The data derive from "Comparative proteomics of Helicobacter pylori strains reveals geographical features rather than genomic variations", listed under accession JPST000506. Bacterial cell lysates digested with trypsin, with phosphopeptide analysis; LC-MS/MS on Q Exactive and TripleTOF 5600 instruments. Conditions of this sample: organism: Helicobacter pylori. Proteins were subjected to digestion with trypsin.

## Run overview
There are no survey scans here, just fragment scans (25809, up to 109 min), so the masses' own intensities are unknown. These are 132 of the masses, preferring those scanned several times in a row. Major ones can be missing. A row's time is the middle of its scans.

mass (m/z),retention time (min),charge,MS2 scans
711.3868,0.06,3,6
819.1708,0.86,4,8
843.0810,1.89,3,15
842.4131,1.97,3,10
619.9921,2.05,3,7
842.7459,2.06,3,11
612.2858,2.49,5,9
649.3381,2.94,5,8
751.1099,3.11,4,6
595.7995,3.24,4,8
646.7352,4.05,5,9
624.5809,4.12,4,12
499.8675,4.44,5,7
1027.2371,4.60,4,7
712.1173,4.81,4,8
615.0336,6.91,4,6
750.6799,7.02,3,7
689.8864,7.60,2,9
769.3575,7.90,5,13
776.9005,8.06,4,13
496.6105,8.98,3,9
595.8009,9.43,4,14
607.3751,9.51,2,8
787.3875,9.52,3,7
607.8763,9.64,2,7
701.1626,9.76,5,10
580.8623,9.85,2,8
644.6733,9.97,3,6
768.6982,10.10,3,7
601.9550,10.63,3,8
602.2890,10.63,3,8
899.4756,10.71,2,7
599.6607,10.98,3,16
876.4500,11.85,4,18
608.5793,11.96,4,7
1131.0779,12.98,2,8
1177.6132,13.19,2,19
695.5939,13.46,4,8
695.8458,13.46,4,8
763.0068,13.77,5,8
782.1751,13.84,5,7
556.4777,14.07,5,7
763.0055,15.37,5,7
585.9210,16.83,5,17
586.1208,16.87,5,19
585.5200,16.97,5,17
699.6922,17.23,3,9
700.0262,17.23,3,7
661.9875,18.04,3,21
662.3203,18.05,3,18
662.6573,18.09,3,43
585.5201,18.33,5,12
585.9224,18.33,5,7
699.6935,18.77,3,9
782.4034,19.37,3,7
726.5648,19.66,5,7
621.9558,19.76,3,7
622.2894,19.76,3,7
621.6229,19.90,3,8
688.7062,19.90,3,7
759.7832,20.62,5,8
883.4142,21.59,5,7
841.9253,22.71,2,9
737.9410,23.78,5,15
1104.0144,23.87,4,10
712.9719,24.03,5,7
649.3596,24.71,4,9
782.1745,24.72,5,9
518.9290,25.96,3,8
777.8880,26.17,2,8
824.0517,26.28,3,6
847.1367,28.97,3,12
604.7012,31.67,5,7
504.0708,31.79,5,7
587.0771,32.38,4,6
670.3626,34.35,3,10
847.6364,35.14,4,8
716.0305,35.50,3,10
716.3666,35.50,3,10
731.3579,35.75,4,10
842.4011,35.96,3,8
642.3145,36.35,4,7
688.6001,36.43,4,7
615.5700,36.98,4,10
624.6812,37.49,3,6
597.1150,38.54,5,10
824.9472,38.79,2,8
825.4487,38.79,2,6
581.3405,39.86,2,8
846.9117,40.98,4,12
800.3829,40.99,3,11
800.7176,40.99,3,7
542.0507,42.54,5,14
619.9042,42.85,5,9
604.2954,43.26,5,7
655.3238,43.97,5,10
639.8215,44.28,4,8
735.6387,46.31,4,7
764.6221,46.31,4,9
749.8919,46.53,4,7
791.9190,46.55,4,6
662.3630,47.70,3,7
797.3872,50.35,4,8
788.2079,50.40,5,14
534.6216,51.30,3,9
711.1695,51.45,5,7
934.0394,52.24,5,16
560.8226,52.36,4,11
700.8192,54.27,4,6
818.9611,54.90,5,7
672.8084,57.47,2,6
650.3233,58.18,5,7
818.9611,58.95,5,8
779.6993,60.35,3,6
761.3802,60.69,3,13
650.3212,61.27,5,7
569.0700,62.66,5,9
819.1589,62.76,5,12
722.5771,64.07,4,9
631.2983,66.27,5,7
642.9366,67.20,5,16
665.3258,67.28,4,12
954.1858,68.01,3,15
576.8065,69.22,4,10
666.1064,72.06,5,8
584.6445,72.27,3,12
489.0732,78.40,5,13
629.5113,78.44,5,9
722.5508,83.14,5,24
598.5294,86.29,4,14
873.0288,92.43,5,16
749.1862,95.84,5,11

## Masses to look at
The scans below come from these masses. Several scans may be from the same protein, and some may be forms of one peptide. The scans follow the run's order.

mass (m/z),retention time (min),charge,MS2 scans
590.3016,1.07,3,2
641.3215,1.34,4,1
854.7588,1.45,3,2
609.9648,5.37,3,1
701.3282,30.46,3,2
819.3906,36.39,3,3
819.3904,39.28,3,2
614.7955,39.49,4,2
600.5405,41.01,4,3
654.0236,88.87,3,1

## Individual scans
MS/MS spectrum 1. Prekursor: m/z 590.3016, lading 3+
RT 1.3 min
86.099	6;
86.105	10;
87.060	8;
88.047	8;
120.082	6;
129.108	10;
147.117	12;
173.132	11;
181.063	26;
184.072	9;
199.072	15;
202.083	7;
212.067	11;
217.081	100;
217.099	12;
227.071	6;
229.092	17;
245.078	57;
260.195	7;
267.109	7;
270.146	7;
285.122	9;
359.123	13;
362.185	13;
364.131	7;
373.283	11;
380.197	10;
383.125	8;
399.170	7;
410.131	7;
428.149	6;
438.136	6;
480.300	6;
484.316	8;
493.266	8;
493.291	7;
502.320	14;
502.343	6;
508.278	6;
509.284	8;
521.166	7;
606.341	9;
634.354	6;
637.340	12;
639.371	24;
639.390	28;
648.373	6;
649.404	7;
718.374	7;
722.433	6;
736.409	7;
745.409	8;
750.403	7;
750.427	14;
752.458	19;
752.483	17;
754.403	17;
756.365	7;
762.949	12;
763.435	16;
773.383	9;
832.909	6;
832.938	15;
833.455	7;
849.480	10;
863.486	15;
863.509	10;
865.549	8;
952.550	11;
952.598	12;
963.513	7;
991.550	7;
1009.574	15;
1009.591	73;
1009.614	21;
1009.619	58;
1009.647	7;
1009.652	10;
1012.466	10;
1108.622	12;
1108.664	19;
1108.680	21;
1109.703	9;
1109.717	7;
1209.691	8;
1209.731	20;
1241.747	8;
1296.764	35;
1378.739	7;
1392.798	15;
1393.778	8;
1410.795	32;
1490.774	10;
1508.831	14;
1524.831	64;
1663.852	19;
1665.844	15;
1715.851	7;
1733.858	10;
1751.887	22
Leading candidate: DENNSTVGSLLHELLK
Certainty: 0.99
Other contenders: n/a
From: a variant or close relative of Exonuclease (BB406_02175, A0AAE5NZJ4)
Marked peaks: a2 (217.08); y14 (1524.83); b2 (245.08); y12 (1296.76); y13 (1410.80); y5 (639.39); y9 (1009.61); y10 (1108.68); y11 (1209.73); y6 (752.46); y14-17^2 (754.40); y13-18 (1392.80); y4 (502.32); b3 (359.12); int LHE-18 (362.19); y8 (952.60); y3 (373.28); int LHE (380.20); y13-17 (1393.78); y4-18 (484.32); y7 (865.55); y2 (260.20); b2-18 (227.07); immonium L/I (86.10)

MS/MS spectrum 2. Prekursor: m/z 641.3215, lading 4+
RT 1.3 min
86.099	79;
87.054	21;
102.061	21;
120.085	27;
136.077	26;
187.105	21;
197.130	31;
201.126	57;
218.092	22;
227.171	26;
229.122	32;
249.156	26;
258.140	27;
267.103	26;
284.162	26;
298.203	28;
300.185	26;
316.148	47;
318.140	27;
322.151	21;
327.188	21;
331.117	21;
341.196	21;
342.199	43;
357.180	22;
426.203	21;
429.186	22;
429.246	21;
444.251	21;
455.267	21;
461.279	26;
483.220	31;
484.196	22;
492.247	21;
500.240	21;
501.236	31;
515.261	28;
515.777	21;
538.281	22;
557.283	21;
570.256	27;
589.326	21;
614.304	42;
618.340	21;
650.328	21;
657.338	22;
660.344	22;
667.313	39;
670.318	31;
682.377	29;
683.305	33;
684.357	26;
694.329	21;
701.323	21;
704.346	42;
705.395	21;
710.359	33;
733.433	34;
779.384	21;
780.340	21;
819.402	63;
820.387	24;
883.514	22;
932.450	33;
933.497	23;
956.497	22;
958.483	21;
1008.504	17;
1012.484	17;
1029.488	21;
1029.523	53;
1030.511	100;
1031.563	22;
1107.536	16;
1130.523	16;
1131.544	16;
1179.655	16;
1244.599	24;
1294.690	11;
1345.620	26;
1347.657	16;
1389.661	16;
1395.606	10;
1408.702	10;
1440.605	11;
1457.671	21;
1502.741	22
Leading candidate: SGIENISIDLIYNTPLDNENSLK
Certainty: 0.90
Other contenders: n/a
From: Heme chaperone HemW (CV728_01225, A0A518YDU6)
Marked peaks: y9 (1029.52); int SID (316.15); int IDL (342.20); b6 (614.30); y6 (704.35); y8 (932.45); b5-18 (483.22); b5 (501.24); y9^2 (515.26); b3 (258.14); y4 (461.28); immonium Y (136.08); y11 (1244.60); y13-18 (1502.74); b5-17 (484.20); immonium N (87.05); y4-17 (444.25); y10-17^2 (557.28); y9-17 (1012.48); y12-18 (1389.66)

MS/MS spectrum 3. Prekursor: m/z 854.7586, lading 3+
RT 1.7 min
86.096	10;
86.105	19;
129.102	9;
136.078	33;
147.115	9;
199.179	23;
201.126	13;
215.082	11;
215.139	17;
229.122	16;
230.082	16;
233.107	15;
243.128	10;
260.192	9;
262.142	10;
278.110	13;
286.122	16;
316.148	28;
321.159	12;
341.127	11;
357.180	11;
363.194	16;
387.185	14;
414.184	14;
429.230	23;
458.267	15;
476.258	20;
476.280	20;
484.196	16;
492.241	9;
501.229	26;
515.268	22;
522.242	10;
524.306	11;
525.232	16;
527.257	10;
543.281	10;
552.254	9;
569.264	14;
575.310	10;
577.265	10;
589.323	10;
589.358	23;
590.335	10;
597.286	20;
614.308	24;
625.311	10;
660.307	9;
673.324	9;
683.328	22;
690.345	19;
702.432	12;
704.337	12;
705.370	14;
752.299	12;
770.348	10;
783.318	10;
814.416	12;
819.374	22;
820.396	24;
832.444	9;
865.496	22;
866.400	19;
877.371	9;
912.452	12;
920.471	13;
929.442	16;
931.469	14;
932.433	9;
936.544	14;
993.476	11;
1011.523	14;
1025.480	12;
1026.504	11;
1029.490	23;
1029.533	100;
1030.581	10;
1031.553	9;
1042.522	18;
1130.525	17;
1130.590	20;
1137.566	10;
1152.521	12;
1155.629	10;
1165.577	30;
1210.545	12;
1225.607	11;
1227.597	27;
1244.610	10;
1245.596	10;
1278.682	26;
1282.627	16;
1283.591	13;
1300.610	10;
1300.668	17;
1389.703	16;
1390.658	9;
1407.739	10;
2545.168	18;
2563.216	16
Same neutral mass as scan 2, at another charge and at about the same time. Shared peaks include that scan's b5, b6, y9, y9^2 and y11.
Leading candidate: SGIENISIDLIYNTPLDNENSLK
Certainty: 0.98
Other contenders: n/a
From: Heme chaperone HemW (CV728_01225, A0A518YDU6)
Marked peaks: y9 (1029.53); immonium Y (136.08); int SID (316.15); y11-17 (1227.60); b5 (501.23); b6 (614.31); int ISID (429.23); y9^2 (515.27); b7-18 (683.33); y7 (819.37); y10 (1130.59); b6-17 (597.29); b10 (1042.52); b12-18 (1300.67); b9 (929.44); b5-17 (484.20); b4 (387.19); y16^2 (931.47); y9-18 (1011.52); b8 (814.42); y12^2 (704.34); y11 (1244.61); immonium L/I (86.10); b11 (1155.63); int IYNT (492.24); y12-17 (1390.66); y2 (260.19); y18^2 (1031.55); y1-18 (129.10); y1 (147.12)

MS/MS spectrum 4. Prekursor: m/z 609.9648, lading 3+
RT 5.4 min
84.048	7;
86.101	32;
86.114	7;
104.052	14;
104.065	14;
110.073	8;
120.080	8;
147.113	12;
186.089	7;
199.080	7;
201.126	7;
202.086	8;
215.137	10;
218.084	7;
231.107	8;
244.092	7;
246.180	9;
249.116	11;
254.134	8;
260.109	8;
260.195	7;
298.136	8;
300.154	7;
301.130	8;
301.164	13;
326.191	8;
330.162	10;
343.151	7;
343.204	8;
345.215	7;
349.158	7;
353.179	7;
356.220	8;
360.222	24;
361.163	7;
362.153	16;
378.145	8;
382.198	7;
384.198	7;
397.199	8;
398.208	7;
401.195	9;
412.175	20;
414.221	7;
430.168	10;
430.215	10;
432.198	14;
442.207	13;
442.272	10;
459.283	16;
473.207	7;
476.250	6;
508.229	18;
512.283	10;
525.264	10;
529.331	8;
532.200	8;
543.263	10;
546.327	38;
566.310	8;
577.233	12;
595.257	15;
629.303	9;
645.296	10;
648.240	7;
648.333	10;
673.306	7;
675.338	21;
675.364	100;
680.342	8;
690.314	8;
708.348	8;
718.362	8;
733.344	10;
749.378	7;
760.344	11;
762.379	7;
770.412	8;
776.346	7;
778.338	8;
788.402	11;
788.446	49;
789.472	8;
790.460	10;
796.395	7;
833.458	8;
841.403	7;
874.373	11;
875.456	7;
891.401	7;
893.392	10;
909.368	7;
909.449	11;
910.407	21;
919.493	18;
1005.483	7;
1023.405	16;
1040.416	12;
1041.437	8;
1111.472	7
Leading candidate: FTMQSISNMLESVNVK
Certainty: 0.99
Other contenders: n/a
From: Flagellar P-ring protein (flgI, O25028)
Marked peaks: y6 (675.36); y7 (788.45); y5 (546.33); y3 (360.22); y8 (919.49); b4 (508.23); b3-18 (362.15); b5 (595.26); immonium M (104.05); y1 (147.11); b5-18 (577.23); y4-17 (442.27); y2 (246.18); a6 (680.34); b7-17 (778.34); immonium F (120.08); b6-18 (690.31); b6 (708.35); y3-17 (343.20); b8-18 (891.40)

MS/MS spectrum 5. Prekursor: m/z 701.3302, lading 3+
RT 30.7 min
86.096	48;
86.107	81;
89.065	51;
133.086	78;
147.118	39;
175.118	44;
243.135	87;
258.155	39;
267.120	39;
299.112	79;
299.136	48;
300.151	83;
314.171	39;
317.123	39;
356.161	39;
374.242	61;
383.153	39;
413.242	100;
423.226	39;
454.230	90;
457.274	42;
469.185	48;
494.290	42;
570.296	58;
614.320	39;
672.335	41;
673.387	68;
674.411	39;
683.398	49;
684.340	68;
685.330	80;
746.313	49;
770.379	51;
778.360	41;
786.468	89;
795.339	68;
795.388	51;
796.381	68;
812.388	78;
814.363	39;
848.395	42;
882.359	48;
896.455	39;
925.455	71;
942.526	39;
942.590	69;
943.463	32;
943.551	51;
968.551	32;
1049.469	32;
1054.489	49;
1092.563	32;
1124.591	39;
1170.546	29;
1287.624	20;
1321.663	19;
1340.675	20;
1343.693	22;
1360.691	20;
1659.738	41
Leading candidate: LGIEIEDYDELQNFFEK
Certainty: 0.90
Other contenders: n/a
From: 3-methyladenine DNA glycosylase (AA973_03585, A0A1A9HAV0)
Marked peaks: b4 (413.24); y5 (684.34); y4 (570.30); immonium L/I (86.10); y3 (423.23)

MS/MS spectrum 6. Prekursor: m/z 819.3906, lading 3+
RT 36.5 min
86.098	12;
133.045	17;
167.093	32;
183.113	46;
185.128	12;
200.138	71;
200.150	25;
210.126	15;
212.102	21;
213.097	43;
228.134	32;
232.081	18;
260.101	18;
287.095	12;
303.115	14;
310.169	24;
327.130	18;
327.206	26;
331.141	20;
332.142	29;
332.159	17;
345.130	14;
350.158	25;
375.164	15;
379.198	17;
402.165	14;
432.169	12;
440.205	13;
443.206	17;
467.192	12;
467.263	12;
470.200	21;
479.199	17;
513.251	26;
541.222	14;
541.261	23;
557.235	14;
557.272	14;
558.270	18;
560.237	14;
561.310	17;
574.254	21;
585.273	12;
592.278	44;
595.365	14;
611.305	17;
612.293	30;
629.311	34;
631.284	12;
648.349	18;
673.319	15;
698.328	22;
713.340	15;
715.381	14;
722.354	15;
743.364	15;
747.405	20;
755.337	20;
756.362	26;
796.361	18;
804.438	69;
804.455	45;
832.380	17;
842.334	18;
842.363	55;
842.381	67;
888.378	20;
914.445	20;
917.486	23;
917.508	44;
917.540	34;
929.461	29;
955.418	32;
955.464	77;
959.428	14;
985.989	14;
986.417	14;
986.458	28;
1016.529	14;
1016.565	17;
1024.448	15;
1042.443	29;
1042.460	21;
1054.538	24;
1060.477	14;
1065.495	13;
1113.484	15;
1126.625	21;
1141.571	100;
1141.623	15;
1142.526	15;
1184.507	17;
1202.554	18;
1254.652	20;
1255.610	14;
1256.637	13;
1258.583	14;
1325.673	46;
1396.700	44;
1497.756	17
Leading candidate: QVVC[+57.0215]AASDGATAALSVISYLEHH[+57.0215]
Certainty: 0.85
Other contenders: anything else (0.15)
From: Thioredoxin reductase (trxB, P56431)
Marked peaks: y9 (1141.57); y7 (955.46); a2 (200.14); y6 (842.38); y11 (1325.67); y4 (592.28); y12 (1396.70); y1 (213.10); b6 (629.31); b2 (228.13); b6-17 (612.29); b3 (327.21); y2 (350.16); y8 (1054.54); b7-18 (698.33); b11-18 (1042.46); b4-17 (470.20); int VC[+57.0215]A (331.14); y17^2 (914.45); b9 (888.38); y5 (755.34); y10 (1254.65); b5 (558.27); b13 (1202.55); y3 (479.20); b6-18 (611.31); y13 (1497.76); b2-18 (210.13); b12-18 (1113.48); b11 (1060.48); int C[+57.0215]AA (303.12); b10 (959.43); y20^2 (1065.50); immonium L/I (86.10); int AL (185.13)

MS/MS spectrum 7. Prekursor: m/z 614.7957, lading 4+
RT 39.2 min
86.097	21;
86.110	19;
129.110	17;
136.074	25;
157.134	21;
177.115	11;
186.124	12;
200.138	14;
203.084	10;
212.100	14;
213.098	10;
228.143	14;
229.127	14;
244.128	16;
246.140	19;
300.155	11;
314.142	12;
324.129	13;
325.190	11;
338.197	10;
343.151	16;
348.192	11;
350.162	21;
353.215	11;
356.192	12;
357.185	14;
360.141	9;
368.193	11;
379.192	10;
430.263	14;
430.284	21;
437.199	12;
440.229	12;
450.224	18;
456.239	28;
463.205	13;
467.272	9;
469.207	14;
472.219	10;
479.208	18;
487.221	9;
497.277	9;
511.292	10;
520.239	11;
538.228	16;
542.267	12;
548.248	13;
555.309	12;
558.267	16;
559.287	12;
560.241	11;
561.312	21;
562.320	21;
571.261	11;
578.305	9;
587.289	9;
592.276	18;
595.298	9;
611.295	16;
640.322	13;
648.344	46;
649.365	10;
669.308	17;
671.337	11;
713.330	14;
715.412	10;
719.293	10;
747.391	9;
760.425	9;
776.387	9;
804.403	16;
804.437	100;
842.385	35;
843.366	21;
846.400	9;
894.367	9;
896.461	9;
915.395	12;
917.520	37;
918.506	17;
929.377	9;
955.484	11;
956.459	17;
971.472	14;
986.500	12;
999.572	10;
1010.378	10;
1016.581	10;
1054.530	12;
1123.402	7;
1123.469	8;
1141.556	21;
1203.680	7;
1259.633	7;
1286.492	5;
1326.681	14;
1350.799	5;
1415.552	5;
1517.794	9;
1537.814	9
Leading candidate: QVVC[+57.0215]AASDGATAALSVISYLEHH[+57.0215]
Certainty: 0.40
Other contenders: anything else (0.60)
From: Thioredoxin reductase (trxB, P56431), if the peptide is right
Marked peaks: y6 (842.39); immonium Y (136.07); immonium L/I (86.10); y2 (350.16); y9 (1141.56); y3 (479.21); y4 (592.28); y15-18^2 (804.40); b5 (558.27); b6-18 (611.30); a2 (200.14); y8 (1054.53); y1 (213.10)

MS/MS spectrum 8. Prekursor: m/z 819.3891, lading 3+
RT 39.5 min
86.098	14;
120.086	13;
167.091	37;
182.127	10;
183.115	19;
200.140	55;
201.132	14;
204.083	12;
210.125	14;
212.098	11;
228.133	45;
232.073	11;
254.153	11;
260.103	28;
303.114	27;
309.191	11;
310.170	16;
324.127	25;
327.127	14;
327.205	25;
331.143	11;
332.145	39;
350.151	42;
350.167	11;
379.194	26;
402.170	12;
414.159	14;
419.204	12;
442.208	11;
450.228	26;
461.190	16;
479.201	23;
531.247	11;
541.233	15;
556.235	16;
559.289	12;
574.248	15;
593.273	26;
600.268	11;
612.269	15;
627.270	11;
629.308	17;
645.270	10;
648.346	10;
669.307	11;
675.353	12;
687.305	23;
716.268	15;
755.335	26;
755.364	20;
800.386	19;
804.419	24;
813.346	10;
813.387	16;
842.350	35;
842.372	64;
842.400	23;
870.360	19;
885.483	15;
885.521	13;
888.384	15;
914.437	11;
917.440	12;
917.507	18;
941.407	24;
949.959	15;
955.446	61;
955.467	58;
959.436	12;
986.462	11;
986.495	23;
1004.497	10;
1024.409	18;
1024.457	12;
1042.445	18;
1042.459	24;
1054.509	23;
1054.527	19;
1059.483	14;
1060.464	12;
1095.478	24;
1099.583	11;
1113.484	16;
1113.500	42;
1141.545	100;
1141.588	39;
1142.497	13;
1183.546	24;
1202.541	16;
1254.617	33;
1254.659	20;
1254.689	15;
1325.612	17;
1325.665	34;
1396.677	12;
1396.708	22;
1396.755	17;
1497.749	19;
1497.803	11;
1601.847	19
Leading candidate: QVVC[+57.0215]AASDGATAALSVISYLEH[+57.0215]H
Certainty: 0.40
Other contenders: QVVC[+57.0215]AASDGATAALSVISYLEHH[+57.0215] (0.35); anything else (0.25)
The peaks do not settle the modification site.
From: Thioredoxin reductase (trxB, P56431), if the peptide is right
Marked peaks under the best match: y9 (1141.55); y6 (842.37); y7 (955.47); a2 (200.14); b2 (228.13); y2 (350.15); b12-18 (1113.50); y2-18 (332.15); y11 (1325.67); int VC[+57.0215] (260.10); y5 (755.34); int EH[+57.0215] (324.13); b3 (327.21); y15-18^2 (804.42); b10-18 (941.41); b11-18 (1042.46); y3 (479.20); y12 (1396.71); y10 (1254.66); y13 (1497.75); y8 (1054.53); b9-18 (870.36); b6 (629.31); y3-18 (461.19); p-18^3 (813.39); b3-17 (310.17); b13 (1202.54); b5-17 (541.23); b9 (888.38); y18^2 (949.96); b6-17 (612.27); b2-18 (210.13); immonium L/I (86.10); b10 (959.44); b11 (1060.46); b3-18 (309.19); int VC[+57.0215]A (331.14); int C[+57.0215]A (232.07); y17^2 (914.44); b8-18 (813.35)

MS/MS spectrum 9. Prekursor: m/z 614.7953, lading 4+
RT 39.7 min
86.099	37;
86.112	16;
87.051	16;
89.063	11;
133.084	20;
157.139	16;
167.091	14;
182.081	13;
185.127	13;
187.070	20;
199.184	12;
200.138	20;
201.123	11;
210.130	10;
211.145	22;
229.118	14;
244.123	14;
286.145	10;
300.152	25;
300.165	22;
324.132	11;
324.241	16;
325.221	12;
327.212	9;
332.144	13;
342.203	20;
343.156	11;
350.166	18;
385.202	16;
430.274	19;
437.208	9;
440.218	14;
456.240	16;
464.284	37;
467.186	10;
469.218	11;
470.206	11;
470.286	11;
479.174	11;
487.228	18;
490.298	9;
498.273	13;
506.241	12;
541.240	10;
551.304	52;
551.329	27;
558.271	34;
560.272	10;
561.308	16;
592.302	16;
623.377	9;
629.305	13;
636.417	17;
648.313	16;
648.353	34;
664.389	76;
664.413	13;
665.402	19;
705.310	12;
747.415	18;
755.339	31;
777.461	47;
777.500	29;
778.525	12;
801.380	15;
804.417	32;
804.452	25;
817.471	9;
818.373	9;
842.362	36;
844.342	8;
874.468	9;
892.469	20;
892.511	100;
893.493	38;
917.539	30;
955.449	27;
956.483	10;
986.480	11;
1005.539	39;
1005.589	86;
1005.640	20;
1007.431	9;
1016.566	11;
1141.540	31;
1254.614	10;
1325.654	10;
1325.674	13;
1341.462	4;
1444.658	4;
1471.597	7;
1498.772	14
Leading candidate: QVVC[+57.0215]AASDGATAALSVISYLEHH[+57.0215]
Certainty: 0.25
Other contenders: QVVC[+57.0215]AASDGATAALSVISYLEH[+57.0215]H (0.15); anything else (0.60)
The peaks do not settle the modification site.
From: Thioredoxin reductase (trxB, P56431), if the peptide is right
Marked peaks under the best match: immonium L/I (86.10); y6 (842.36); b5 (558.27); y15-18^2 (804.42); y5 (755.34); y9 (1141.54); y7 (955.45); a2 (200.14); b4 (487.23); y2-18 (332.14); b6 (629.31); y11 (1325.67); b4-18 (469.22); b4-17 (470.21); b5-17 (541.24); y10 (1254.61)

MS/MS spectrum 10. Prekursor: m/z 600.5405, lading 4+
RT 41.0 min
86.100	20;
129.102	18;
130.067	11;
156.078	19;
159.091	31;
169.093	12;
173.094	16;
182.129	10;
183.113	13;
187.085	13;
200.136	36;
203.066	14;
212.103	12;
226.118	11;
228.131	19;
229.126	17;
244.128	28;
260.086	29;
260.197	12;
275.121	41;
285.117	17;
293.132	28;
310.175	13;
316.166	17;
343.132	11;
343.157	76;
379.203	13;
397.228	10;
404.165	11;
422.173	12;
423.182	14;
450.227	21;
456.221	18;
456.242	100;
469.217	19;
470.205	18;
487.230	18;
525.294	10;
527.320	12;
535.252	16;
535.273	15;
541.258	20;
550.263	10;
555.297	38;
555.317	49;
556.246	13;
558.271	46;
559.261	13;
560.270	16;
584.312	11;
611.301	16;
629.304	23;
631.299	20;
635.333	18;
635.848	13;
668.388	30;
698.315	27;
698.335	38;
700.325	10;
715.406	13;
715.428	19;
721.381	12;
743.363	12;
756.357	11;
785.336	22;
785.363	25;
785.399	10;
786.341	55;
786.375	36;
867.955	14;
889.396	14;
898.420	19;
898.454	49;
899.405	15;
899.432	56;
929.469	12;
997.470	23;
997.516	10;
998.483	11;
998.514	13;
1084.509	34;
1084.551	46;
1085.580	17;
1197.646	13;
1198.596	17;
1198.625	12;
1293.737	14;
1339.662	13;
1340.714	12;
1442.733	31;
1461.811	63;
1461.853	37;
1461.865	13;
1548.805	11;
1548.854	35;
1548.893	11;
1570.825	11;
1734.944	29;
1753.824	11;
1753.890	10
Relative to scan 6, this peptide measures about 57.02 Da lighter. Recurring here: scan 6's b2, b5 and b6. Moved by the same mass: scan 6's y1 to 156.08, y2 to 293.13, y3 to 422.17, y4 to 535.25, y5 to 698.34.
Leading candidate: QVVC[+57.0215]AASDGATAALSVISYLEHH
Certainty: 0.99
Other contenders: n/a
From: Thioredoxin reductase (trxB, P56431)
Marked peaks: y7 (898.45); y9 (1084.55); b5 (558.27); y5 (698.34); a2 (200.14); int SDG (260.09); y2 (293.13); int ATA (244.13); y6 (785.36); b6 (629.30); b2 (228.13); y1 (156.08); b4-18 (469.22); b4-17 (470.21); b4 (487.23); y4 (535.25); b6-18 (611.30); b3-17 (310.18); y10 (1197.65); y3 (422.17); int ATA-18 (226.12); y3-18 (404.17); y8 (997.52)

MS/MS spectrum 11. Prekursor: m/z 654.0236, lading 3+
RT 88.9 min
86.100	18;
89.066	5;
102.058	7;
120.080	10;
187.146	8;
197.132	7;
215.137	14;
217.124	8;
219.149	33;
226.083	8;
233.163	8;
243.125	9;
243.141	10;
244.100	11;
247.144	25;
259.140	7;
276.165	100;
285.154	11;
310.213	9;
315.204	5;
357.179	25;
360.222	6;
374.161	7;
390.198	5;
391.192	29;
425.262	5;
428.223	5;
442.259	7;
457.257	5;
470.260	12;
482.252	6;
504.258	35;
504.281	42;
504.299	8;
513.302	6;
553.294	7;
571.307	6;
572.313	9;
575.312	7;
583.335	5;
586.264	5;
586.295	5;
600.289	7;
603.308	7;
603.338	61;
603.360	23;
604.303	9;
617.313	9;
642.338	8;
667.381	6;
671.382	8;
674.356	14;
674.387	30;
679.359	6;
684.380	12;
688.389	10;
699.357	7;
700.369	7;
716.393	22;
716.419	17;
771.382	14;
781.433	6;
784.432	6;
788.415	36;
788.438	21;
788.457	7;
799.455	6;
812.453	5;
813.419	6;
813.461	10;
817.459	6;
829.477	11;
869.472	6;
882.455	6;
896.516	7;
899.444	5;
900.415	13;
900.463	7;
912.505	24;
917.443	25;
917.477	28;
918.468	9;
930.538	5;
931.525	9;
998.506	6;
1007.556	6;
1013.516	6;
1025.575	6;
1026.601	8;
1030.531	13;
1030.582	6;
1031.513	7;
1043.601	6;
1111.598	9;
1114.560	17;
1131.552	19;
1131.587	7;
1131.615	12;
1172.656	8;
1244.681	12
Leading candidate: VFLENILTLENAVLDTR
Certainty: 0.99
Other contenders: n/a
From: Cytosine-specific methyltransferase (RGC53_06595, A0AAW8XF48)
Marked peaks: y2 (276.17); y5 (603.34); y4 (504.28); y7 (788.42); a2 (219.15); y6 (674.39); y3 (391.19); y8 (917.48); b2 (247.14); b8-18 (912.51); b6 (716.39); y10-17 (1114.56); int LT (215.14); y11 (1244.68); int LENI (470.26); b7 (829.48); int NAV (285.15); immonium F (120.08); b10 (1172.66); b9-17 (1026.60); y2-17 (259.14); y3-17 (374.16); a5 (575.31); b5 (603.31); y10 (1131.59); b3 (360.22); b9 (1043.60); y9-17 (1013.52); b5-17 (586.30); b7-17 (812.45); y8-18 (899.44); b8 (930.54); int FLE (390.20)

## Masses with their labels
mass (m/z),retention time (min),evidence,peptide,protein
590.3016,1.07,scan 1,DENNSTVGSLLHELLK,a variant or close relative of Exonuclease (A0AAE5NZJ4)
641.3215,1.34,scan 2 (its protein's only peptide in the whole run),SGIENISIDLIYNTPLDNENSLK,Heme chaperone HemW (A0A518YDU6) (rests on one peptide)
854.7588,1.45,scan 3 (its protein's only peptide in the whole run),SGIENISIDLIYNTPLDNENSLK,Heme chaperone HemW (A0A518YDU6) (rests on one peptide)
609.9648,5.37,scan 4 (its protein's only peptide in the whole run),FTMQSISNMLESVNVK,flgI (rests on one peptide)
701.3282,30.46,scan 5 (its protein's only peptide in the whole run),LGIEIEDYDELQNFFEK,3-methyladenine DNA glycosylase (A0A1A9HAV0) (rests on one peptide)
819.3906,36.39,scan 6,QVVC[+57.0215]AASDGATAALSVISYLEHH[+57.0215],trxB
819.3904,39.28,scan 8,QVVC[+57.0215]AASDGATAALSVISYLEH[+57.0215]H (only a guess),"trxB, if the peptide is right"
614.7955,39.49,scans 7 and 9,QVVC[+57.0215]AASDGATAALSVISYLEHH[+57.0215] (only a guess),"trxB, if the peptide is right"
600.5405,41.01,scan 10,QVVC[+57.0215]AASDGATAALSVISYLEHH,trxB
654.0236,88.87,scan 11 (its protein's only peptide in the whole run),VFLENILTLENAVLDTR,Cytosine-specific methyltransferase (A0AAW8XF48) (rests on one peptide)